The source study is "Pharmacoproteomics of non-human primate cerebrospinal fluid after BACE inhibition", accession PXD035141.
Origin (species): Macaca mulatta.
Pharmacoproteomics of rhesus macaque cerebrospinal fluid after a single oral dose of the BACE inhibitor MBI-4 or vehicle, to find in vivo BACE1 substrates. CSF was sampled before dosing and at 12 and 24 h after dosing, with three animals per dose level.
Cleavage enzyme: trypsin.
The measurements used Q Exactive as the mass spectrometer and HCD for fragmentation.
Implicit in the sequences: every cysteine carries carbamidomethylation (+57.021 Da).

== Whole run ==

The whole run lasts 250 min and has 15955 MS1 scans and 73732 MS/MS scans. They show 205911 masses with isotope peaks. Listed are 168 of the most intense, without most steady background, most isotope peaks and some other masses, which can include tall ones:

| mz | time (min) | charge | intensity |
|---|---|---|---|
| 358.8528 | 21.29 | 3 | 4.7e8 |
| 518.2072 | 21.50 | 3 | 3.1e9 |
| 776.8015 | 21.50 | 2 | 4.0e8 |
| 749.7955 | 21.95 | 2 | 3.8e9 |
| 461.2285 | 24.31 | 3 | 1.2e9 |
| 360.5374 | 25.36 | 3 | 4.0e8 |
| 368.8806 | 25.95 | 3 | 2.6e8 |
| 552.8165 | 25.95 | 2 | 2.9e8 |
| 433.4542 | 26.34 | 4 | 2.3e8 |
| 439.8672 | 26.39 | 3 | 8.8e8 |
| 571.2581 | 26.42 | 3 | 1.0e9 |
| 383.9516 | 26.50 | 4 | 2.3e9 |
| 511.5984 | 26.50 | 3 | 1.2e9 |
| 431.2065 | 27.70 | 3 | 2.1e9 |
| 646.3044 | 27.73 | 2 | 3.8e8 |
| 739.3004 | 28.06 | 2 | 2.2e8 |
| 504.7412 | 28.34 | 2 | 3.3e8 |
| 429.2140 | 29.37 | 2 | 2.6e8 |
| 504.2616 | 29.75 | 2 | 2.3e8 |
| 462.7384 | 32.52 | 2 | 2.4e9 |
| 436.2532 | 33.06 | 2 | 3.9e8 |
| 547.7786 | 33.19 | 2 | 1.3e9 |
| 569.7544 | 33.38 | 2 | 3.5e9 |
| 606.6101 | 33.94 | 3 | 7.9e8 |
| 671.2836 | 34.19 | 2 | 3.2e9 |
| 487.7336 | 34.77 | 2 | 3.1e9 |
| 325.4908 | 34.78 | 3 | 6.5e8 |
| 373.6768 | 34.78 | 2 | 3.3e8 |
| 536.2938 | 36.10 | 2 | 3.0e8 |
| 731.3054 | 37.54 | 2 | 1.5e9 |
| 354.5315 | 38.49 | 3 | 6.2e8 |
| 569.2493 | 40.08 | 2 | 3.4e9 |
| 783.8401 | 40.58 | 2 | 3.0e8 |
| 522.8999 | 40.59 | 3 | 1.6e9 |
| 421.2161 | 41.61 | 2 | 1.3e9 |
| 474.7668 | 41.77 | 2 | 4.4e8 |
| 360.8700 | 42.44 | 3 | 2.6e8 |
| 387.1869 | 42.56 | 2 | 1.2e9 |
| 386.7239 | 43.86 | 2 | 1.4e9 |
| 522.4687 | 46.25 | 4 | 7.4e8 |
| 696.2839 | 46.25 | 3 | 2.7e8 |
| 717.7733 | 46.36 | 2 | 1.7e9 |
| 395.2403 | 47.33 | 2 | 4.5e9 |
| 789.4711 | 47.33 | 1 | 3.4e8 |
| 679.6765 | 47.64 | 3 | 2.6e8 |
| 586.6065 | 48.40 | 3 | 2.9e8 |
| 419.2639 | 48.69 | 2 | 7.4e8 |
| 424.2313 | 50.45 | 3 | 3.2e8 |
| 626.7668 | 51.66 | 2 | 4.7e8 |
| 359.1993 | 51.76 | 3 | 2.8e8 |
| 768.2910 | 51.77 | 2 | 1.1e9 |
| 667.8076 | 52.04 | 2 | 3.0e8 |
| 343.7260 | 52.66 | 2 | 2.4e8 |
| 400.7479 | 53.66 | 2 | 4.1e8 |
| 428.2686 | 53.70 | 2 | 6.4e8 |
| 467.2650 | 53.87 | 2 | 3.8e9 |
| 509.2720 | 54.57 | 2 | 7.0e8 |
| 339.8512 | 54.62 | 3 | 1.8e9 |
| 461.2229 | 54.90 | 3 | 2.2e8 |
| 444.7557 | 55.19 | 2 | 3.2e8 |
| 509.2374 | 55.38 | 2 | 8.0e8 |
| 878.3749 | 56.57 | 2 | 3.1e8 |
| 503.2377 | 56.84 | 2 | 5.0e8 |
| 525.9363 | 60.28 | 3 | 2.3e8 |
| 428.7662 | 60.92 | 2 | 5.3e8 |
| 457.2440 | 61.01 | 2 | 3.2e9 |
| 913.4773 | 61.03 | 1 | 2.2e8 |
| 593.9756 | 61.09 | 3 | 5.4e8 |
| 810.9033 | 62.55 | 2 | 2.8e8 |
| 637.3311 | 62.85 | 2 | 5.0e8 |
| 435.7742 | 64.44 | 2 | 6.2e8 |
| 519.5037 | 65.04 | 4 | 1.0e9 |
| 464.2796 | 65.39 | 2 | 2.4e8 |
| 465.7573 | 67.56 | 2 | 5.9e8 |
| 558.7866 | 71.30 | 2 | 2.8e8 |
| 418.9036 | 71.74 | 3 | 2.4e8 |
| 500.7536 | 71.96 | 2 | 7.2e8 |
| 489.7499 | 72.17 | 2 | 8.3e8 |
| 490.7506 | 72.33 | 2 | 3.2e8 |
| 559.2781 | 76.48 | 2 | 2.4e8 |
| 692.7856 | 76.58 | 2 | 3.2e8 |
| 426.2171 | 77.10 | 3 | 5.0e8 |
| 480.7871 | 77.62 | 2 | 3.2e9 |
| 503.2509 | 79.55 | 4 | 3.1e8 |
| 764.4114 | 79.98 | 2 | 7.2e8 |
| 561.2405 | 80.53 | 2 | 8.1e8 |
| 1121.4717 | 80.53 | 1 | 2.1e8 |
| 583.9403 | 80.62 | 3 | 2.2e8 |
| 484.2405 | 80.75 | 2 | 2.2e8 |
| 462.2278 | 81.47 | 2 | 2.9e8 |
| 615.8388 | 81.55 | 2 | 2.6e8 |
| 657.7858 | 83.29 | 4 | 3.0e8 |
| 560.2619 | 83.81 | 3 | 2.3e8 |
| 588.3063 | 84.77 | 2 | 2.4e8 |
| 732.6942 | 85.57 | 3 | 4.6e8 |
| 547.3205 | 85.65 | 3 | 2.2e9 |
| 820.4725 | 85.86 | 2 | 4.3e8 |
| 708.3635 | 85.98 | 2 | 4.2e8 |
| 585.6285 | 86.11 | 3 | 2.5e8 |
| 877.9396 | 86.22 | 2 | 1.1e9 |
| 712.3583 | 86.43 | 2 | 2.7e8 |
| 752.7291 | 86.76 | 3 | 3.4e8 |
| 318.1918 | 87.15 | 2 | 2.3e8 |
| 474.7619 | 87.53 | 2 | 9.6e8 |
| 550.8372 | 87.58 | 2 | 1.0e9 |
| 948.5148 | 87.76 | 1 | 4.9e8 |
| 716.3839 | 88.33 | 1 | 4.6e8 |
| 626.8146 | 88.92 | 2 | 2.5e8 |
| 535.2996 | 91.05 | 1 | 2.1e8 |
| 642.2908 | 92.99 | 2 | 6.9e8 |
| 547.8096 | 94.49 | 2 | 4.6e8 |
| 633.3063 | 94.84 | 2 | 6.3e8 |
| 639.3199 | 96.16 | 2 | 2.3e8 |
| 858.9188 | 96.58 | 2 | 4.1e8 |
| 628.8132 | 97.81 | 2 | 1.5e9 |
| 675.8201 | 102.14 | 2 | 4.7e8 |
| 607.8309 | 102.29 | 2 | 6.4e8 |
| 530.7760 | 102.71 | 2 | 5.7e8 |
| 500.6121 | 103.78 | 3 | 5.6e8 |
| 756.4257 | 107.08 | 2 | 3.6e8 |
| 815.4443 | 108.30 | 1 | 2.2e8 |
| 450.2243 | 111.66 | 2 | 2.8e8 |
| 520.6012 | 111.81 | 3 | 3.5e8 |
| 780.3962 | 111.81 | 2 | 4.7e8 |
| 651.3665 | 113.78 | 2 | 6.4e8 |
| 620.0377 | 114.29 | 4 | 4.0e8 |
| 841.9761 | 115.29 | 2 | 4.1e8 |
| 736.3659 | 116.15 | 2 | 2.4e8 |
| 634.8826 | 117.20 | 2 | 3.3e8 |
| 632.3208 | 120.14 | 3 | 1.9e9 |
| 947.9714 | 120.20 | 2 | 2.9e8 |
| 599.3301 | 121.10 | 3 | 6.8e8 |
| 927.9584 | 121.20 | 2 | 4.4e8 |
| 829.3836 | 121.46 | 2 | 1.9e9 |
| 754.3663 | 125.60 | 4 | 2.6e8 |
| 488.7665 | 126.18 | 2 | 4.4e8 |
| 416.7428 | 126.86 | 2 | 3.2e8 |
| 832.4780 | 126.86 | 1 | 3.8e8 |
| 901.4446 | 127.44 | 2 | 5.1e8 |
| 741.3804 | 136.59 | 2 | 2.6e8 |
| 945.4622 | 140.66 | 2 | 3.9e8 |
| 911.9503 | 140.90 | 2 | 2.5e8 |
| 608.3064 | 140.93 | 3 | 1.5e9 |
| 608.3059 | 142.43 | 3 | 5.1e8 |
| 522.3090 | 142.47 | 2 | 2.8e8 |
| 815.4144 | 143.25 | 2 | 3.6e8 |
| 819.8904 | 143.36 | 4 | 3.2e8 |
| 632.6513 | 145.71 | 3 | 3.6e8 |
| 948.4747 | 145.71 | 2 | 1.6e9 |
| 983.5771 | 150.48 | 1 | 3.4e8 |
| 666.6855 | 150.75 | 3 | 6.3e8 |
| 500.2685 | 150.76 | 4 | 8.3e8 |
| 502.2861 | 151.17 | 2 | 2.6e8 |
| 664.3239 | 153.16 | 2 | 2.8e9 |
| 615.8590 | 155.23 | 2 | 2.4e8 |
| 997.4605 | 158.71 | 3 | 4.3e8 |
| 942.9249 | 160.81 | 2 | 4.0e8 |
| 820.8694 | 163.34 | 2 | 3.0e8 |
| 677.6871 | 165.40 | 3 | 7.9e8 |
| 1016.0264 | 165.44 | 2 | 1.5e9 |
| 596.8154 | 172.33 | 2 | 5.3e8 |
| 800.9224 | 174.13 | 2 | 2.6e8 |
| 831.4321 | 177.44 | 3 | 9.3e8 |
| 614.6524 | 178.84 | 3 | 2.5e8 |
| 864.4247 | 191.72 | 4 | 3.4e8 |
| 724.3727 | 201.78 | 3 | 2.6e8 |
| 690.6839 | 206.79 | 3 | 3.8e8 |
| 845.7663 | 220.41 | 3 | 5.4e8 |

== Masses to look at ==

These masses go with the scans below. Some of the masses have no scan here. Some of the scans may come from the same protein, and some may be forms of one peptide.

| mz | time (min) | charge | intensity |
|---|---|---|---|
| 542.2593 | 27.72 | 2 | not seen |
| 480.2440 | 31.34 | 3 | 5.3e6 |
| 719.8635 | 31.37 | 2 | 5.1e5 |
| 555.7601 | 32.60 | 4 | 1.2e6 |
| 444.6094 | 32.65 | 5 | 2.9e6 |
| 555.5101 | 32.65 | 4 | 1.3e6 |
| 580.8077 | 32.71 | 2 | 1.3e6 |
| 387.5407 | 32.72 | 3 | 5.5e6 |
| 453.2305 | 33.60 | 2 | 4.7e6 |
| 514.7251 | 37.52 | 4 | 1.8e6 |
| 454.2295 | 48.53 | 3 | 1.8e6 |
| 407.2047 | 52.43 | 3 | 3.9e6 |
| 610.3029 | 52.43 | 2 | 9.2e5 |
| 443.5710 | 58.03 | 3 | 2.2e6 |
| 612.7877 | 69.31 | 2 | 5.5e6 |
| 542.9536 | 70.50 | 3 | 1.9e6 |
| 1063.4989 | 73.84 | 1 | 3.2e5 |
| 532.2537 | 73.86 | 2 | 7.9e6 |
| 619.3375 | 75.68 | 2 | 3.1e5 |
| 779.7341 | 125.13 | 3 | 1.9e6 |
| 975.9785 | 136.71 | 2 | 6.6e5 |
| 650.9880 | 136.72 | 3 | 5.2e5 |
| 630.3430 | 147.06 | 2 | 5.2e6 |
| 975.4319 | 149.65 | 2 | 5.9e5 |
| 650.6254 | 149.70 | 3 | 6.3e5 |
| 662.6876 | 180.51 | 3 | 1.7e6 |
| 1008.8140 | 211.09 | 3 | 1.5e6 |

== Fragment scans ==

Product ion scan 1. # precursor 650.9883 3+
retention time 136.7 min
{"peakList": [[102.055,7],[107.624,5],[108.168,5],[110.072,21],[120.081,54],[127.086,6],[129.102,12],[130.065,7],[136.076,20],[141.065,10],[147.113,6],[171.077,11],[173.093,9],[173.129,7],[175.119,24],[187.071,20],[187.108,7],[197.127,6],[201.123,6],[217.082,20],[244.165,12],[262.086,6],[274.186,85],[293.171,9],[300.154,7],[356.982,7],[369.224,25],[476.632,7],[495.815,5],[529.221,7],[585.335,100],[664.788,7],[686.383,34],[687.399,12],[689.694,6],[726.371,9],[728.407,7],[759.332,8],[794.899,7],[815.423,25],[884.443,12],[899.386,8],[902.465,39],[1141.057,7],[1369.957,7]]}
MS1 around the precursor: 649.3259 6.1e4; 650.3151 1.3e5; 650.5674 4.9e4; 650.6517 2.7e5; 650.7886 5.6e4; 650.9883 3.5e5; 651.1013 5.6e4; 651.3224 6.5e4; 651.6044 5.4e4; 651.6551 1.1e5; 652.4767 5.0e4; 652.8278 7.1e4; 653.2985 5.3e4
First choice: ADVDQFTASISETPVDVR as its M+1 isotope (0.90)
Fragment assignments: immonium E at 102.055, immonium F at 120.081, internal TA at 173.093, internal SI-28 at 173.129, y1 at 175.119, b2 at 187.071, internal PV at 197.127, internal SI at 201.123, internal SE at 217.082, y2 at 274.186, y5(2+) at 293.171, b5 at 529.221, y5 at 585.335, y6 at 686.383, b7-18 at 759.332, y7 at 815.423, y8-18 at 884.443, y8 at 902.465

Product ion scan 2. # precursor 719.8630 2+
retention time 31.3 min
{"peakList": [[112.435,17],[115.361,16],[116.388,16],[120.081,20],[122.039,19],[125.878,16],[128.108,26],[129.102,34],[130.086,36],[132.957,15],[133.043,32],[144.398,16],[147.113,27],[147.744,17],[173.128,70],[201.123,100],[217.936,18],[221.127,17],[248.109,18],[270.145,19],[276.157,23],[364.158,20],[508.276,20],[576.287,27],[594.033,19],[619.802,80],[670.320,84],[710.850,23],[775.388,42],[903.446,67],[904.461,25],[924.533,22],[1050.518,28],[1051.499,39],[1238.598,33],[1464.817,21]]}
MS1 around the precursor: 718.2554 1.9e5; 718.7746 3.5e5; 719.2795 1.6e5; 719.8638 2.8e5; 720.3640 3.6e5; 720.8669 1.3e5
First choice: VTSTFQEDRVEK (0.99)
Fragment assignments: immonium F at 120.081, y1-18 at 129.102, y1-17 at 130.086, y1 at 147.113, a2 at 173.128, b2 at 201.123, b3-18 at 270.145, y2 at 276.157, y9(2+) at 576.287, y10(2+) at 619.802, y11(2+) at 670.320, p-18(2+) at 710.850, y6 at 775.388, y7 at 903.446, y8 at 1050.518, y10 at 1238.598

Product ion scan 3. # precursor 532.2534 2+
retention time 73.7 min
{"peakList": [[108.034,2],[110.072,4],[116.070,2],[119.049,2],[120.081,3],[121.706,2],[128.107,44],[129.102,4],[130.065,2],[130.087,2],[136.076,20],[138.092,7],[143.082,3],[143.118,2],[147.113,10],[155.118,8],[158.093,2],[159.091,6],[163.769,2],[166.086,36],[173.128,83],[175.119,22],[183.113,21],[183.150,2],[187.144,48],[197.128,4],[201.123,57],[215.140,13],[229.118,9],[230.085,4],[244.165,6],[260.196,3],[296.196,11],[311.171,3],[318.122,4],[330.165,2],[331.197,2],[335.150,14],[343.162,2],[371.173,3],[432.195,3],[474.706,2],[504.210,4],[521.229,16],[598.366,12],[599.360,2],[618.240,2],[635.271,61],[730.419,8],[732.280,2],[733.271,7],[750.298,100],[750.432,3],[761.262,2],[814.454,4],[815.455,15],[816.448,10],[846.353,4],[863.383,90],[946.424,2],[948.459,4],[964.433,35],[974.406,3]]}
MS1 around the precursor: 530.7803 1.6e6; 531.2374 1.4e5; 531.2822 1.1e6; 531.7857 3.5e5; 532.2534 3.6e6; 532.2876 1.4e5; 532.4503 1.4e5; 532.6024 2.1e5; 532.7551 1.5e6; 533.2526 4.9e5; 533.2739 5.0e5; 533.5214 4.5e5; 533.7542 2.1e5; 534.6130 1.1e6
First choice: VTIDNWCR (0.99)
Fragment assignments: y1-17 at 158.093, immonium W at 159.091, a2 at 173.128, y1 at 175.119, b2-18 at 183.113, internal TI-28 at 187.144, internal TI-18 at 197.128, b2 at 201.123, internal TI at 215.140, internal ID at 229.118, b3-18 at 296.196, y2-17 at 318.122, internal TID at 330.165, y2 at 335.150, internal IDN at 343.162, y6(2+) at 432.195, y3 at 521.229, y4-17 at 618.240, y4 at 635.271, y5-17 at 733.271, y5 at 750.298, y6-17 at 846.353, y6 at 863.383, y7-18 at 946.424, y7 at 964.433

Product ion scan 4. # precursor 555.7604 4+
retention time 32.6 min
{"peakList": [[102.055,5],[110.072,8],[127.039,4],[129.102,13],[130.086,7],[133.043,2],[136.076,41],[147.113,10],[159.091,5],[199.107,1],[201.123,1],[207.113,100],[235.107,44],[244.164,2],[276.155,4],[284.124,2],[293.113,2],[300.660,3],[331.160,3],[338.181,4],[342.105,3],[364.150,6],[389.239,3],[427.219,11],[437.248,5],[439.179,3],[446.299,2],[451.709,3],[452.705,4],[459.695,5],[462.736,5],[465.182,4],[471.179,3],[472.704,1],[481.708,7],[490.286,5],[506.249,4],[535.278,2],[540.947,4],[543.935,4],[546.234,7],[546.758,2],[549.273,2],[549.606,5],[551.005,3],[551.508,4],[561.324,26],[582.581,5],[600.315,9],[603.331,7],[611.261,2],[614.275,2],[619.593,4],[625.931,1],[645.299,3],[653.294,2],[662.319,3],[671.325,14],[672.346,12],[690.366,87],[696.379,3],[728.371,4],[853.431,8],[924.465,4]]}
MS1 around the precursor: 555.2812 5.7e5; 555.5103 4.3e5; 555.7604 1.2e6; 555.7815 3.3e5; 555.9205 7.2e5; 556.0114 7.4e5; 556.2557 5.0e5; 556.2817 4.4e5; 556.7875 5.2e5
First choice: ERMEVCENHQHWHTVVK as its M+1 isotope (0.60); another sequence or form (0.40)
Fragment assignments: a1 at 102.055, immonium H at 110.072, y1-18 at 129.102, y1-17 at 130.086, immonium C(cam) at 133.043, y1 at 147.113, immonium W at 159.091, y4 at 446.299, b4 at 546.234, p-18(4+) at 551.005, b5 at 645.299

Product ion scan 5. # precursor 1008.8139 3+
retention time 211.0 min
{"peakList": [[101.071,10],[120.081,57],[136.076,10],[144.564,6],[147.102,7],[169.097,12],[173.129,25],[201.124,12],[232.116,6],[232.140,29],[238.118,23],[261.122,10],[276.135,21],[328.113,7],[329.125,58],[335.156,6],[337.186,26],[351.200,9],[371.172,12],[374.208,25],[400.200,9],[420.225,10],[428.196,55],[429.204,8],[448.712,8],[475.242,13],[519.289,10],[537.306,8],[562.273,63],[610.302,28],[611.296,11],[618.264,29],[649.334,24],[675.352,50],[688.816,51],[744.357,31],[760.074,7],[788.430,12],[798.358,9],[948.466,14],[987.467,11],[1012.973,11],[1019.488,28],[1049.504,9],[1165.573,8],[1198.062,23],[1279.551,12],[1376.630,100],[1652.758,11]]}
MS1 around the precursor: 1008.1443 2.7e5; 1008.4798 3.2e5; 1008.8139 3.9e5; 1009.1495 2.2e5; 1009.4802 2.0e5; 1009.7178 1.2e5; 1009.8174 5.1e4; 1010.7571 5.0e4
First choice: SIPACVPWSPYLFQPDDTCIISGWGR as its M+2 isotope (0.90)
Fragment assignments: immonium Q at 101.071, immonium F at 120.081, immonium Y at 136.076, internal PA at 169.097, a2 at 173.129, b2 at 201.124, y2 at 232.140, internal PY at 261.122, internal FQ at 276.135, internal PDD at 328.113, internal PAC at 329.125, b4-18 at 351.200, internal PWS at 371.172, internal PYL at 374.208, internal PACV at 428.196, y4 at 475.242, y5 at 562.273, b6-18 at 610.302, internal PYLFQ at 649.334, y6 at 675.352, y12(2+) at 688.816, y7 at 788.430, y8 at 948.466, y17(2+) at 1012.973, y9 at 1049.504, y20(2+) at 1198.062, y11 at 1279.551, y12 at 1376.630

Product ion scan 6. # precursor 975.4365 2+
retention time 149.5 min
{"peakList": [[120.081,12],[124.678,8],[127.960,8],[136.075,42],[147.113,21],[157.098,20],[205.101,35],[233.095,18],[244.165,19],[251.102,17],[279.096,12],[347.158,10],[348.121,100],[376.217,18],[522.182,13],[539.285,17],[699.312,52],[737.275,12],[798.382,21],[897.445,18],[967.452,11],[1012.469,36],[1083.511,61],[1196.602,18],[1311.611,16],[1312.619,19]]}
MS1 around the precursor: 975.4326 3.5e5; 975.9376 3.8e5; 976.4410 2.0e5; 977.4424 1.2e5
First choice: TMDYQDLADVVCYTQK (0.99)
Fragment assignments: immonium Y at 136.075, y1 at 147.113, a2 at 205.101, b2 at 233.095, internal DY-28 at 251.102, internal DY at 279.096, b3 at 348.121, y3 at 376.217, internal DYQD at 522.182, y4 at 539.285, y5 at 699.312, y6 at 798.382, y7 at 897.445, y8 at 1012.469, y9 at 1083.511, y10 at 1196.602, y11 at 1311.611, y11 isotope at 1312.619

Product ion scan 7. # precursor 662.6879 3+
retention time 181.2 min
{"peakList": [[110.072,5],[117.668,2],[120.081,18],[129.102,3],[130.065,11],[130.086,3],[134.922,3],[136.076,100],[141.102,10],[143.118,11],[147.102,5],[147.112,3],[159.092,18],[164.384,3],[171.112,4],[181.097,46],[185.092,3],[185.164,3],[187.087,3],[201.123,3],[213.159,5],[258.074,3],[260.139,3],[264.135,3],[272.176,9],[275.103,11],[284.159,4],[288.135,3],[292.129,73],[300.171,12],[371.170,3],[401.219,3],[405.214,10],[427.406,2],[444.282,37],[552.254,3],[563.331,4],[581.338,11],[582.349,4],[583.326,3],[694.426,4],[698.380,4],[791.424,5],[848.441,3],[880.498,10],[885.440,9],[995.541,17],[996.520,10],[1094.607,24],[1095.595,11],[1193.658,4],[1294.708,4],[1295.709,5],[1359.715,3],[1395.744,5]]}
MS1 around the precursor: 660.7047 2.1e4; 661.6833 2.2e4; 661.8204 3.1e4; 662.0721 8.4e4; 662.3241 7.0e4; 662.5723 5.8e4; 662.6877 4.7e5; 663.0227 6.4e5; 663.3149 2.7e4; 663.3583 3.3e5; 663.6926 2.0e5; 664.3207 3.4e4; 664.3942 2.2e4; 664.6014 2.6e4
First choice: YQIWTTVVDWIHPSIK (0.99)
Fragment assignments: immonium H at 110.072, y1-18 at 129.102, y1-17 at 130.086, immonium Y at 136.076, y1 at 147.112, immonium W at 159.092, internal PS at 185.092, internal TV at 201.123, internal WT-28 at 260.139, a2 at 264.135, internal IW-28 at 272.176, b2-17 at 275.103, internal WT at 288.135, b2 at 292.129, internal IW at 300.171, internal IWT at 401.219, b3 at 405.214, y4 at 444.282, internal DWIH at 552.254, y5-18 at 563.331, y5 at 581.338, y6 at 694.426, y12(2+) at 698.380, y13(2+) at 791.424, y7 at 880.498, y8 at 995.541, y9 at 1094.607, y10 at 1193.658, y11 at 1294.708, y11 isotope at 1295.709, y12 at 1395.744

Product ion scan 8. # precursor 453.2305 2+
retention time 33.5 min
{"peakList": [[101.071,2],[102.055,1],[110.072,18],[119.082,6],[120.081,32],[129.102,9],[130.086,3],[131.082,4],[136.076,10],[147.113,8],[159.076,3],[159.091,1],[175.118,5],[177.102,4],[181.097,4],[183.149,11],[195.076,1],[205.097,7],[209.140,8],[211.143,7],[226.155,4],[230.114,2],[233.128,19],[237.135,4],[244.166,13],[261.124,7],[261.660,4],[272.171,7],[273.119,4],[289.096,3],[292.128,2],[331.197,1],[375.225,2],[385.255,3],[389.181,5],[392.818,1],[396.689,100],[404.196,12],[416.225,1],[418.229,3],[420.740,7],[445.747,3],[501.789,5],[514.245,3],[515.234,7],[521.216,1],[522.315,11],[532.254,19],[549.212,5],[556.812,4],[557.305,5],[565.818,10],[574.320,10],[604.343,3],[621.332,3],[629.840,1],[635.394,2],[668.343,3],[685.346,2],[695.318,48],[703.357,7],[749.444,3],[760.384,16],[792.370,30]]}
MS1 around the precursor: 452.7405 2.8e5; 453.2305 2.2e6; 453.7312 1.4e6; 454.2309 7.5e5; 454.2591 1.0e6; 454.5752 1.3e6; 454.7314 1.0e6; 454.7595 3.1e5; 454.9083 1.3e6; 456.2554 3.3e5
First choice: LPYQCPK (0.99)
Fragment assignments: immonium Q at 101.071, y1-18 at 129.102, y1-17 at 130.086, immonium Y at 136.076, y1 at 147.113, a2 at 183.149, b2 at 211.143, y2-18 at 226.155, internal PY-28 at 233.128, y2 at 244.166, internal PY at 261.124, internal QC at 289.096, internal YQ at 292.128, internal PYQ at 389.181, y6(2+) at 396.689, y3 at 404.196, y4-18 at 514.245, y4 at 532.254, internal PYQC at 549.212, y5 at 695.318, y6 at 792.370
Further peaks fit a co-eluting peptide: FGEGVSSPK [z=2] - b2 at 205.097, y3 at 331.197, y4 at 418.229, y6 at 574.320, y7 at 703.357, y8 at 760.384

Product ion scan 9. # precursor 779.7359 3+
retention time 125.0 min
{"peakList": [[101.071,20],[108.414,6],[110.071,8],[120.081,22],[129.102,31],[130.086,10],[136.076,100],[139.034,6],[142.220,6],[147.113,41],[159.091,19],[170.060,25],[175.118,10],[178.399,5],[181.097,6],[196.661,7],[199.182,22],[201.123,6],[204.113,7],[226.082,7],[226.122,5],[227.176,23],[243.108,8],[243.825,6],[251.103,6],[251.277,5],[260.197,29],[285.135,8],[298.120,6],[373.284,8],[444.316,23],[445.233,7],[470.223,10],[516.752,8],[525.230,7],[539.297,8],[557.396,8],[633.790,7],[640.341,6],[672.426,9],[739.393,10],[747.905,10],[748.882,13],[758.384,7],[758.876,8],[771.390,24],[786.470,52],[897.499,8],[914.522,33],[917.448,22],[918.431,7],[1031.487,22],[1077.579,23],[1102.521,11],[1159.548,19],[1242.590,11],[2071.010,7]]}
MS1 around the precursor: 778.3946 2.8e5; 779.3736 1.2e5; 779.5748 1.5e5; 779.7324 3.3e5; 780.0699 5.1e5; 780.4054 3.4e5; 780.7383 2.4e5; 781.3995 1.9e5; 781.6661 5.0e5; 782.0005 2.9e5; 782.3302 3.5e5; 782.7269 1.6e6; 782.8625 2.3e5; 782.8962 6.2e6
First choice: IIFHENYNAGTYQNDIALIK (0.99)
Fragment assignments: immonium Q at 101.071, immonium H at 110.071, immonium F at 120.081, y1-18 at 129.102, y1-17 at 130.086, immonium Y at 136.076, y1 at 147.113, a2 at 199.182, b2 at 227.176, internal QN at 243.108, y2 at 260.197, internal FH at 285.135, y3 at 373.284, y4 at 444.316, y9(2+) at 539.297, y5 at 557.396, b5 at 640.341, y6 at 672.426, y7 at 786.470, y8-17 at 897.499, y8 at 914.522, b7 at 917.448, b8 at 1031.487, y9 at 1077.579, b9 at 1102.521, b10 at 1159.548, b11-18 at 1242.590

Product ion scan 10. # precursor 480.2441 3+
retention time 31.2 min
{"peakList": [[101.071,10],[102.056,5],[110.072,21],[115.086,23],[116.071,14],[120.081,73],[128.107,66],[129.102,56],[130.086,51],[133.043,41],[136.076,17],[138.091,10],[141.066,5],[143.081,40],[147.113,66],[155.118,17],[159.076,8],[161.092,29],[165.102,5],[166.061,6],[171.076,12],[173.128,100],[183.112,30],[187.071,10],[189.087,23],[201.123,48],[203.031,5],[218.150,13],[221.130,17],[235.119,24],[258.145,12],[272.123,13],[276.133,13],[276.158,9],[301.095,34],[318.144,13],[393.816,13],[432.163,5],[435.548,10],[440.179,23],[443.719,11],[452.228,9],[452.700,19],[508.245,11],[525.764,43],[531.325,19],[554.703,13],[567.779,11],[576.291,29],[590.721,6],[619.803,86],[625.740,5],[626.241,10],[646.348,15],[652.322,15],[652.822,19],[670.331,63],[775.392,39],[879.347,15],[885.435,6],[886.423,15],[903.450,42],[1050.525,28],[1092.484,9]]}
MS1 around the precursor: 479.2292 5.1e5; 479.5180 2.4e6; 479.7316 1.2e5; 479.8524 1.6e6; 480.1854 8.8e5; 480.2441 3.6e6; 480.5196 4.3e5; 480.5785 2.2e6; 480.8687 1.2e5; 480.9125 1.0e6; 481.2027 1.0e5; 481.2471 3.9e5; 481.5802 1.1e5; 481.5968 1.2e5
The same neutral mass as scan 2, at another charge and at about the same time. Recurring here: scan 2's y1, y2, y6, y7, y8, y9(2+), y10(2+) and y11(2+).
First choice: VTSTFQEDRVEK (0.99)
Fragment assignments: immonium Q at 101.071, immonium E at 102.056, immonium F at 120.081, y1-18 at 129.102, y1-17 at 130.086, y1 at 147.113, internal TS-28 at 161.092, internal TS-18 at 171.076, a2 at 173.128, b2-18 at 183.112, internal TS at 189.087, b2 at 201.123, y2-18 at 258.145, internal FQ at 276.133, y2 at 276.158, y7-17(2+) at 443.719, y7(2+) at 452.228, y8(2+) at 525.764, y4 at 531.325, y9-17(2+) at 567.779, y9(2+) at 576.291, y10(2+) at 619.803, y5 at 646.348, y11(2+) at 670.331, y6 at 775.392, y7-18 at 885.435, y7-17 at 886.423, y7 at 903.450, y8 at 1050.525

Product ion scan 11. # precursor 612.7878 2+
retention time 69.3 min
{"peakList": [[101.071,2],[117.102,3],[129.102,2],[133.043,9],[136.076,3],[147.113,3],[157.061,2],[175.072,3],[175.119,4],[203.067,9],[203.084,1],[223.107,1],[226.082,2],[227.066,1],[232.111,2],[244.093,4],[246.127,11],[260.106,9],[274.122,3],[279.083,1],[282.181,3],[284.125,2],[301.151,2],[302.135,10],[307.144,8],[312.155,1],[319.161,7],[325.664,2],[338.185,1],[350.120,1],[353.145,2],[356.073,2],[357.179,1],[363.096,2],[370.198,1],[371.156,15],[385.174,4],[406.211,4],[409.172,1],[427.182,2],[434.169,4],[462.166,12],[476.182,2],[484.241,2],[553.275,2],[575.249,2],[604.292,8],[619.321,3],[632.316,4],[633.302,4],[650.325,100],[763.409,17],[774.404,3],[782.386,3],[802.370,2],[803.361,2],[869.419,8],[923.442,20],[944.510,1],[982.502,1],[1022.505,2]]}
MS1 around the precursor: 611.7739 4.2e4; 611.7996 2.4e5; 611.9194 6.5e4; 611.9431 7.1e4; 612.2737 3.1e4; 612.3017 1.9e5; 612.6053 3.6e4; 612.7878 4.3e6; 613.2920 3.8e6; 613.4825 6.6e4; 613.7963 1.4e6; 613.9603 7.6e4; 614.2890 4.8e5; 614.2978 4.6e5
First choice: SDVCIPSQYR (0.99)
Fragment assignments: immonium Q at 101.071, immonium C(cam) at 133.043, immonium Y at 136.076, a2 at 175.072, y1 at 175.119, b2 at 203.067, internal VC-28 at 232.111, internal CI-28 at 246.127, internal VC at 260.106, internal CI at 274.122, b3-18 at 284.125, b3 at 302.135, y5(2+) at 325.664, y2 at 338.185, a4 at 434.169, b4 at 462.166, y4 at 553.275, b5 at 575.249, y5-18 at 632.316, y5-17 at 633.302, y5 at 650.325, y6 at 763.409, y7 at 923.442, y8 at 1022.505

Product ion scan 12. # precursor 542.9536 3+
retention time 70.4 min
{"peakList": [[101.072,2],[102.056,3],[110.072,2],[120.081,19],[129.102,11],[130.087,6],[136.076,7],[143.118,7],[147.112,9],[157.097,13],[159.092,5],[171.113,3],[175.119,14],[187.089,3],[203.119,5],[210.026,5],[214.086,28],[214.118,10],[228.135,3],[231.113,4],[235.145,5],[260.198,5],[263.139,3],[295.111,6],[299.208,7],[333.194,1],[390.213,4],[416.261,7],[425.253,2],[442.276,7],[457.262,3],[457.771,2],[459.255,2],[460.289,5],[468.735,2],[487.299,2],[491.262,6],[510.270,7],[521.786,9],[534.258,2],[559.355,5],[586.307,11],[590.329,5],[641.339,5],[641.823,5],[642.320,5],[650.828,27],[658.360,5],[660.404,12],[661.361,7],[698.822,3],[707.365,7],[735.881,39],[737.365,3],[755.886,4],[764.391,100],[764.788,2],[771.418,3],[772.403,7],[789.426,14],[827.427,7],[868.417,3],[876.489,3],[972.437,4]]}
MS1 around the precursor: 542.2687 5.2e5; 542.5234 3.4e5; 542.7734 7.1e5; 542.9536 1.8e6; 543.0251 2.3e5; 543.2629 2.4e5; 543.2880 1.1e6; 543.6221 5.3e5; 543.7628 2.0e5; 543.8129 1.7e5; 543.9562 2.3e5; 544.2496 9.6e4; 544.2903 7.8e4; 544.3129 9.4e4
First choice: VGGLEEERESVGPLR (0.99)
Fragment assignments: immonium E at 102.056, a2 at 129.102, internal GL-28 at 143.118, b2 at 157.097, internal GL at 171.113, y1 at 175.119, b3 at 214.118, internal GGL at 228.135, y4-17 at 425.253, y4 at 442.276, y8(2+) at 457.262, y9(2+) at 521.786, y10(2+) at 586.307, y11-18(2+) at 641.823, y11-17(2+) at 642.320, y11(2+) at 650.828, y12(2+) at 707.365, y13(2+) at 735.881, y14(2+) at 764.391

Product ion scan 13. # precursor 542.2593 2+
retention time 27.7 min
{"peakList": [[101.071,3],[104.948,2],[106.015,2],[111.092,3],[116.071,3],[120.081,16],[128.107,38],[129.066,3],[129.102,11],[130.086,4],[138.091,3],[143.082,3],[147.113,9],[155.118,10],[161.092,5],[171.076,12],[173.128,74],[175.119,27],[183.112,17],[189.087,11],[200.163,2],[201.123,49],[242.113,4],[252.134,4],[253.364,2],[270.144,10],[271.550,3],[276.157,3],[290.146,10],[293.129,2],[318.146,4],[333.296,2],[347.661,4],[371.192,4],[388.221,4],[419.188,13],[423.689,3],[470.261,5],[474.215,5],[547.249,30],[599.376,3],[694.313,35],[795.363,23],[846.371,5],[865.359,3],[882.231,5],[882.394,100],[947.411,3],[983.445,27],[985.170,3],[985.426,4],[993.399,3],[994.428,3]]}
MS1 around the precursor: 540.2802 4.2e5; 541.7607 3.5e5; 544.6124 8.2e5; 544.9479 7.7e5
First choice: VTSTFQEDR as its M+1 isotope (0.99)
Fragment assignments: immonium Q at 101.071, immonium F at 120.081, internal TS-28 at 161.092, internal TS-18 at 171.076, a2 at 173.128, y1 at 175.119, b2-18 at 183.112, internal TS at 189.087, b2 at 201.123, b3-18 at 270.144, y2 at 290.146, y5(2+) at 347.661, b4-18 at 371.192, y3 at 419.188, y4 at 547.249, y5 at 694.313, y6 at 795.363, y7 at 882.394, y8 at 983.445

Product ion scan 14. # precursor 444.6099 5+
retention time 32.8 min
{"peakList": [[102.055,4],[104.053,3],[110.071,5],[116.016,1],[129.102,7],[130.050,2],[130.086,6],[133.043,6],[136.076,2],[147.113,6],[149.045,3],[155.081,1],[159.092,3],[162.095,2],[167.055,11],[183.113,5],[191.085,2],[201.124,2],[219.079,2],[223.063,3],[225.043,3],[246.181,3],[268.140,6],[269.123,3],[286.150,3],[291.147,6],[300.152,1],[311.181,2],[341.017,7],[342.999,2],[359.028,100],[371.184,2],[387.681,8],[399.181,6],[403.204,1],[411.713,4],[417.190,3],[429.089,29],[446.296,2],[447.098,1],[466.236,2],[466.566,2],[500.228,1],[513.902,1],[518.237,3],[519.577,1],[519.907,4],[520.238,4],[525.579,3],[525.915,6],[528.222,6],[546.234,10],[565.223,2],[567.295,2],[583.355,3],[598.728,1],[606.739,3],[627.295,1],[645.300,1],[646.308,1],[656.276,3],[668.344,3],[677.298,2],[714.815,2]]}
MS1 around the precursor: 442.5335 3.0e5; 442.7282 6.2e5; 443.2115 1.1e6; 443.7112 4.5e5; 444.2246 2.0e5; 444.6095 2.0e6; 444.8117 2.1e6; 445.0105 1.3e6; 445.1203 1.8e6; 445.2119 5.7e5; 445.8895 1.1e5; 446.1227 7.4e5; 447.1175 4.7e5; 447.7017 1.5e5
First choice: ERMEVCENHQHWHTVVK (0.99)
Fragment assignments: a1 at 102.055, immonium M at 104.053, immonium H at 110.071, y1-18 at 129.102, y1-17 at 130.086, immonium C(cam) at 133.043, y1 at 147.113, immonium W at 159.092, y2 at 246.181, b2-18 at 268.140, b2-17 at 269.123, b2 at 286.150, b3-18 at 399.181, b3 at 417.190, y4 at 446.296, a4 at 518.237, y12(3+) at 525.579, y12(3+) isotope at 525.915, b4-18 at 528.222, b4 at 546.234, y5 at 583.355, b5-18 at 627.295, b5 at 645.300

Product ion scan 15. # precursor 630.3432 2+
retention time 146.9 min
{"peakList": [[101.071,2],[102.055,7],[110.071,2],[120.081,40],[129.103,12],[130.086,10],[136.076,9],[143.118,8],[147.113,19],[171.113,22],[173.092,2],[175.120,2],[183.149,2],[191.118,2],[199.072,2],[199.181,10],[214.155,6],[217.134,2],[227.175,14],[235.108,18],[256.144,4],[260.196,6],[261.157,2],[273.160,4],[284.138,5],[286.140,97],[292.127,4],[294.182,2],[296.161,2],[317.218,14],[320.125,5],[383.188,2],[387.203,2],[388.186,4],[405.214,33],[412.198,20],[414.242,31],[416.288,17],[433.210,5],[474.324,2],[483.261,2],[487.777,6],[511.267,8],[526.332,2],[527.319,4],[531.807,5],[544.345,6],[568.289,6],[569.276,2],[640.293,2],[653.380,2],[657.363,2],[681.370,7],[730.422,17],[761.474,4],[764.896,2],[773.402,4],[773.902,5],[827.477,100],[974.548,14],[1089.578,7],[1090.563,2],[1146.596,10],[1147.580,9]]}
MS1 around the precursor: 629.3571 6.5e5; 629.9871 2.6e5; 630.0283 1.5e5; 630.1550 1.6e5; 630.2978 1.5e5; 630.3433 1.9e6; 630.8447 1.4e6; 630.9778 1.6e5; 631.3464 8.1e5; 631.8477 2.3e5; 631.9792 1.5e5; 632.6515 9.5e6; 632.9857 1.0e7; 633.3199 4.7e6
First choice: LGDFPWQVGIK (0.99)
Fragment assignments: immonium Q at 101.071, immonium F at 120.081, y1-18 at 129.103, y1-17 at 130.086, a2 at 143.118, y1 at 147.113, b2 at 171.113, internal PW-28 at 256.144, y2 at 260.196, internal PW at 284.138, b3 at 286.140, y3 at 317.218, internal GDF at 320.125, a4 at 405.214, internal PWQ at 412.198, y7(2+) at 414.242, y4 at 416.288, b4 at 433.210, y8(2+) at 487.777, internal PWQV at 511.267, y5-17 at 527.319, y5 at 544.345, internal PWQVG at 568.289, internal PWQVGI at 681.370, y6 at 730.422, y7 at 827.477, y8 at 974.548, y9 at 1089.578, y10 at 1146.596

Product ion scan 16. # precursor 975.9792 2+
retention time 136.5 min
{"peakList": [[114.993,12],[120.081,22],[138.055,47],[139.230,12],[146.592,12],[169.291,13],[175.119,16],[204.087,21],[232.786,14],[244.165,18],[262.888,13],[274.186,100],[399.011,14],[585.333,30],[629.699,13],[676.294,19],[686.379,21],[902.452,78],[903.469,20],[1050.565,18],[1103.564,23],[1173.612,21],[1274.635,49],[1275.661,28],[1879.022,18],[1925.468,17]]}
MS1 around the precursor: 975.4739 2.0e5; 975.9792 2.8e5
First choice: ADVDQFTASISETPVDVR as its M+1 isotope (0.90)
Fragment assignments: immonium F at 120.081, y1 at 175.119, y2 at 274.186, y5 at 585.333, b6 at 676.294, y6 at 686.379, y8 at 902.452, y11 at 1173.612, y12 at 1274.635

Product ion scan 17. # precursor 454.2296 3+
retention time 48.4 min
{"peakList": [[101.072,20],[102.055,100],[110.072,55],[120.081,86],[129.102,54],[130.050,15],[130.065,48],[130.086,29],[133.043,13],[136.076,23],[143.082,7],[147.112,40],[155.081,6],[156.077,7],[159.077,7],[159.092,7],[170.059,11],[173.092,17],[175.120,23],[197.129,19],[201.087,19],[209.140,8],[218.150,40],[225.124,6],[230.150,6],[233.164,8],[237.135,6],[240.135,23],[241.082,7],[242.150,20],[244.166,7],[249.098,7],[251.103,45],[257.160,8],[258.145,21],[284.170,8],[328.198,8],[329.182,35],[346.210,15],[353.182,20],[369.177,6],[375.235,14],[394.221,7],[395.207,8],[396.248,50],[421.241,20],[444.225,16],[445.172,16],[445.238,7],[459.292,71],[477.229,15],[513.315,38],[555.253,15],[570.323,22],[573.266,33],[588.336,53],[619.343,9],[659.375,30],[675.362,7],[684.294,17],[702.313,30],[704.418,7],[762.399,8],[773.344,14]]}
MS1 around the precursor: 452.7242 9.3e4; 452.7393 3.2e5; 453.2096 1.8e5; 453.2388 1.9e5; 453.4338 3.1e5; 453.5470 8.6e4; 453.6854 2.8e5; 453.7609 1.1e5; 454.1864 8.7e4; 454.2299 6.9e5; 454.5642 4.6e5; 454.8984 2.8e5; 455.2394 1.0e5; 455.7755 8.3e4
First choice: KEWEEAELQAK (0.99)
Fragment assignments: immonium Q at 101.072, immonium E at 102.055, y1-18 at 129.102, y1-17 at 130.086, y1 at 147.112, immonium W at 159.092, y2 at 218.150, y4(2+) at 230.150, b2-18 at 240.135, b2 at 258.145, y3-18 at 328.198, y3-17 at 329.182, y3 at 346.210, b3 at 444.225, internal EWE at 445.172, y4 at 459.292, b4-18 at 555.253, y5-18 at 570.323, b4 at 573.266, y5 at 588.336, y6 at 659.375, b5-18 at 684.294, b5 at 702.313, b6 at 773.344

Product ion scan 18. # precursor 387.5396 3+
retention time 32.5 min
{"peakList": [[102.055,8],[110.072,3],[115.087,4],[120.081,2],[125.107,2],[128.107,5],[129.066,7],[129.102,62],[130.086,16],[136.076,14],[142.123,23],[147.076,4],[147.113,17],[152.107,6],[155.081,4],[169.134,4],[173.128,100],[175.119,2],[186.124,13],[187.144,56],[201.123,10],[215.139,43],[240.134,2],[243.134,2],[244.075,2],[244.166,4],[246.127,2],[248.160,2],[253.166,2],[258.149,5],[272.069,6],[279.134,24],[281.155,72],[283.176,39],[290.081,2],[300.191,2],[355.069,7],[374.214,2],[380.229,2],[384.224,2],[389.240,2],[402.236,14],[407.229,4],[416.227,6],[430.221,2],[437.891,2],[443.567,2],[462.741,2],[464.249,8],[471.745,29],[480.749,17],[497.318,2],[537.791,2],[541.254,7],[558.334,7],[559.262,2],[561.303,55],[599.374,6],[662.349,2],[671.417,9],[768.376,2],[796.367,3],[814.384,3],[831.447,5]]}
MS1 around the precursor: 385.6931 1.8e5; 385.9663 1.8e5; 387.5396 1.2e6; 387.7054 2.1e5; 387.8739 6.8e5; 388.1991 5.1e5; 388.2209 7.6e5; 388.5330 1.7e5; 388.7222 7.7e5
First choice: SLECLRPGTK (0.99)
Fragment assignments: immonium E at 102.055, y1-18 at 129.102, y1-17 at 130.086, y1 at 147.113, a2 at 173.128, b2 at 201.123, y2 at 248.160, y4-18 at 384.224, y4 at 402.236, y7-18(2+) at 407.229, y7(2+) at 416.227, internal CLR at 430.221, y8-18(2+) at 471.745, y8(2+) at 480.749, y5 at 558.334, internal ECLR at 559.262, y6 at 671.417, y7 at 831.447

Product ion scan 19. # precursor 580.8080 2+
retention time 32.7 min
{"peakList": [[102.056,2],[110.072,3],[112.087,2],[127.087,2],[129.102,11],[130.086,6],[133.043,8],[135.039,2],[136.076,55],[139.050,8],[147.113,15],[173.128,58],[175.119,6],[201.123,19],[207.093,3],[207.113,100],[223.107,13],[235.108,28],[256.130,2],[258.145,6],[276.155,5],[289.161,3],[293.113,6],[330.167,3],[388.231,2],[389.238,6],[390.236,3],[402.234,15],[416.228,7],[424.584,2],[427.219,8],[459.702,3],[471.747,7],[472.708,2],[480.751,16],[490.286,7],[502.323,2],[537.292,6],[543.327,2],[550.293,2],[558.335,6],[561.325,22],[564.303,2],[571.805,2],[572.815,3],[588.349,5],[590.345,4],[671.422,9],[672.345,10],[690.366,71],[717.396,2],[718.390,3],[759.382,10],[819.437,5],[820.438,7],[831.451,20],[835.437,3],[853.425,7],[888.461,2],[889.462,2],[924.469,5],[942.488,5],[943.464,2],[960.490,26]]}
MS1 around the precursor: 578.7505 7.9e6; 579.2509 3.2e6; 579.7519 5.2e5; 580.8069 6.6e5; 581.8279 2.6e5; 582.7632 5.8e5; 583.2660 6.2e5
Same neutral mass as scan 18, at another charge and at about the same time. Recurring here: scan 18's b2, y1, y4, y5, y6, y7, y7(2+) and y8(2+).
First choice: SLECLRPGTK (0.99)
Fragment assignments: immonium E at 102.056, immonium R-17 at 112.087, y1-18 at 129.102, y1-17 at 130.086, immonium C(cam) at 133.043, y1 at 147.113, a2 at 173.128, b2 at 201.123, internal PGT at 256.130, b3 at 330.167, y4 at 402.234, y7(2+) at 416.228, y8-18(2+) at 471.747, y8(2+) at 480.751, y9(2+) at 537.292, y5 at 558.335, p-18(2+) at 571.805, y6 at 671.422, b6 at 759.382, y7 at 831.451, y8-18 at 942.488, y8-17 at 943.464, y8 at 960.490

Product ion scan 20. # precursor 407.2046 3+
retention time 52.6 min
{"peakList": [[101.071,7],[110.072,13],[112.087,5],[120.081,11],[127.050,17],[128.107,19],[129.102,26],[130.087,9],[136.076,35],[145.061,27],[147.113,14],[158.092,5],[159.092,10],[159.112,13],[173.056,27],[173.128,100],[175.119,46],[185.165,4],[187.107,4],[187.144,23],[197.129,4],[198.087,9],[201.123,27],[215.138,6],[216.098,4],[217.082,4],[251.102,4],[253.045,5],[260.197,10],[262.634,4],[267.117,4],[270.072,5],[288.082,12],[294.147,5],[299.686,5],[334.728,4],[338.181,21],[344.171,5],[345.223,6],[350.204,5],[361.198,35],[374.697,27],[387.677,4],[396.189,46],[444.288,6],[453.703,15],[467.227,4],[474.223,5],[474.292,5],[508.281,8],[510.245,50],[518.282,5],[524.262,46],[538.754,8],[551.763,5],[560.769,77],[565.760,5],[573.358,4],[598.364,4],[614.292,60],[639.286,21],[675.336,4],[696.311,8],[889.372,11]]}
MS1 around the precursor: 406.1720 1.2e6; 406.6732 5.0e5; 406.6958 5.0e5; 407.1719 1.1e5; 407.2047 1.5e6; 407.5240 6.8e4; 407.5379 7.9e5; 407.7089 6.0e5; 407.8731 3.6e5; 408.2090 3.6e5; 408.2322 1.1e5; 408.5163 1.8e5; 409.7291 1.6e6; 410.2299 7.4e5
Against scan 3, this peptide measures about 156.10 Da heavier. Recurring here: scan 3's b2 and y1. Moved by the same mass, divided by the ion's charge: scan 3's y6(2+) to 510.245 (y7(2+) here).
First choice: VTIDNWCRR (0.95)
Fragment assignments: immonium R-17 at 112.087, y1-17 at 158.092, immonium W at 159.092, a2 at 173.128, y1 at 175.119, b2 at 201.123, y5-17(2+) at 387.677, y5(2+) at 396.189, y6(2+) at 453.703, y3-17 at 474.223, y7(2+) at 510.245, y8-18(2+) at 551.763, y8(2+) at 560.769

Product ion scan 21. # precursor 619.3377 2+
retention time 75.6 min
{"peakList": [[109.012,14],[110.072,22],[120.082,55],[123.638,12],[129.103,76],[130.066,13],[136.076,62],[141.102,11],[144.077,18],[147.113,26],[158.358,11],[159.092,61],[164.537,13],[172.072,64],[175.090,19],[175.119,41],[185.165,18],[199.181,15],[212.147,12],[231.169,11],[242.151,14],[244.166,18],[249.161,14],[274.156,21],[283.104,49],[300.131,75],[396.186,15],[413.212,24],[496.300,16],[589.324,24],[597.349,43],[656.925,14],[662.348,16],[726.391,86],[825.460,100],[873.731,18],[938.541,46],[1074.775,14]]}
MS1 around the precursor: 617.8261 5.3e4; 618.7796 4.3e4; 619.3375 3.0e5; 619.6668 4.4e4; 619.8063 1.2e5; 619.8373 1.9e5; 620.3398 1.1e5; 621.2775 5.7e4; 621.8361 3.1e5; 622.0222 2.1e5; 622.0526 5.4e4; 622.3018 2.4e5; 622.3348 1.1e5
First choice: [Carbamyl]-QQLVETHLAR (0.80); another sequence or form (0.20)
Fragment assignments: immonium H at 110.072, a1 at 144.077, b1 at 172.072, y1 at 175.119, internal QL at 242.151, b2-17 at 283.104, b2 at 300.131, b3-17 at 396.186, b3 at 413.212, y4 at 496.300, y5 at 597.349, y6 at 726.391, y7 at 825.460, y8 at 938.541

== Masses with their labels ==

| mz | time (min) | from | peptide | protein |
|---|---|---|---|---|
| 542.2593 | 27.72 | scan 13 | VTSTFQEDR as its M+1 isotope | CFI |
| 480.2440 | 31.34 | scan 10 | VTSTFQEDRVEK | CFI |
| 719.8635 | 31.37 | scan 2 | VTSTFQEDRVEK | CFI |
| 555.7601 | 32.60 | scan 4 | ERMEVCENHQHWHTVVK as its M+1 isotope (uncertain) | APLP2, if the peptide is right |
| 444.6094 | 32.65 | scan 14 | ERMEVCENHQHWHTVVK | APLP2 |
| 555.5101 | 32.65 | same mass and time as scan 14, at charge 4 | ERMEVCENHQHWHTVVK | APLP2 |
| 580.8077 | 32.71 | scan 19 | SLECLRPGTK | CFI |
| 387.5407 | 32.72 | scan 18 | SLECLRPGTK | CFI |
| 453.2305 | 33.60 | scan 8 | LPYQCPK | CFI |
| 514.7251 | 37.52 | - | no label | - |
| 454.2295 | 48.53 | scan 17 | KEWEEAELQAK | APLP2 |
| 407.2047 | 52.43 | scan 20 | VTIDNWCRR | APLP2 |
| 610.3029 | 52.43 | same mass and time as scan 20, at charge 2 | VTIDNWCRR | APLP2 |
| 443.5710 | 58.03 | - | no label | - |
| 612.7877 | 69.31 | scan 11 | SDVCIPSQYR | CFI |
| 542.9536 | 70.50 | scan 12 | VGGLEEERESVGPLR | APLP2 |
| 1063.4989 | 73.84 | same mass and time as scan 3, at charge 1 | VTIDNWCR | APLP2 |
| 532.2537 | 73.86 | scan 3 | VTIDNWCR | APLP2 |
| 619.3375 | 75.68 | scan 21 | [Carbamyl]-QQLVETHLAR (uncertain) | APLP2, if the peptide is right |
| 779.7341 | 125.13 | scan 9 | IIFHENYNAGTYQNDIALIK | CFI |
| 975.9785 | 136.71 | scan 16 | ADVDQFTASISETPVDVR as its M+1 isotope | APLP2 |
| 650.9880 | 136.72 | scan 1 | ADVDQFTASISETPVDVR as its M+1 isotope | APLP2 |
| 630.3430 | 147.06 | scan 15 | LGDFPWQVGIK | CFI |
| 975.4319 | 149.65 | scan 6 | TMDYQDLADVVCYTQK | CFI |
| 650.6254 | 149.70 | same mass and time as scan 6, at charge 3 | TMDYQDLADVVCYTQK | CFI |
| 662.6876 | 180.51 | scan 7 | YQIWTTVVDWIHPSIK | CFI |
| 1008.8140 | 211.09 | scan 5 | SIPACVPWSPYLFQPDDTCIISGWGR as its M+2 isotope | CFI |

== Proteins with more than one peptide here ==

- Scans 1, 3, 12, 14, 16, 17 and 20: 6 peptides of Amyloid beta precursor like protein 2 (APLP2, F7FJ69). These scans cover residues 69-77, 114-130, 369-379, 529-546 and 630-644 of its 794 residues. Scans 4 and 21 may belong here too.
- Scans 2, 5, 6, 7, 8, 9, 10, 11, 13, 15, 18 and 19: 10 peptides of Group XIIA secretory phospholipase A2 (CFI, F7HTT9). These scans cover residues 20-31, 63-69, 90-99, 202-217, 267-276, 347-357, 389-404, 414-433 and 448-473 of its 630 residues.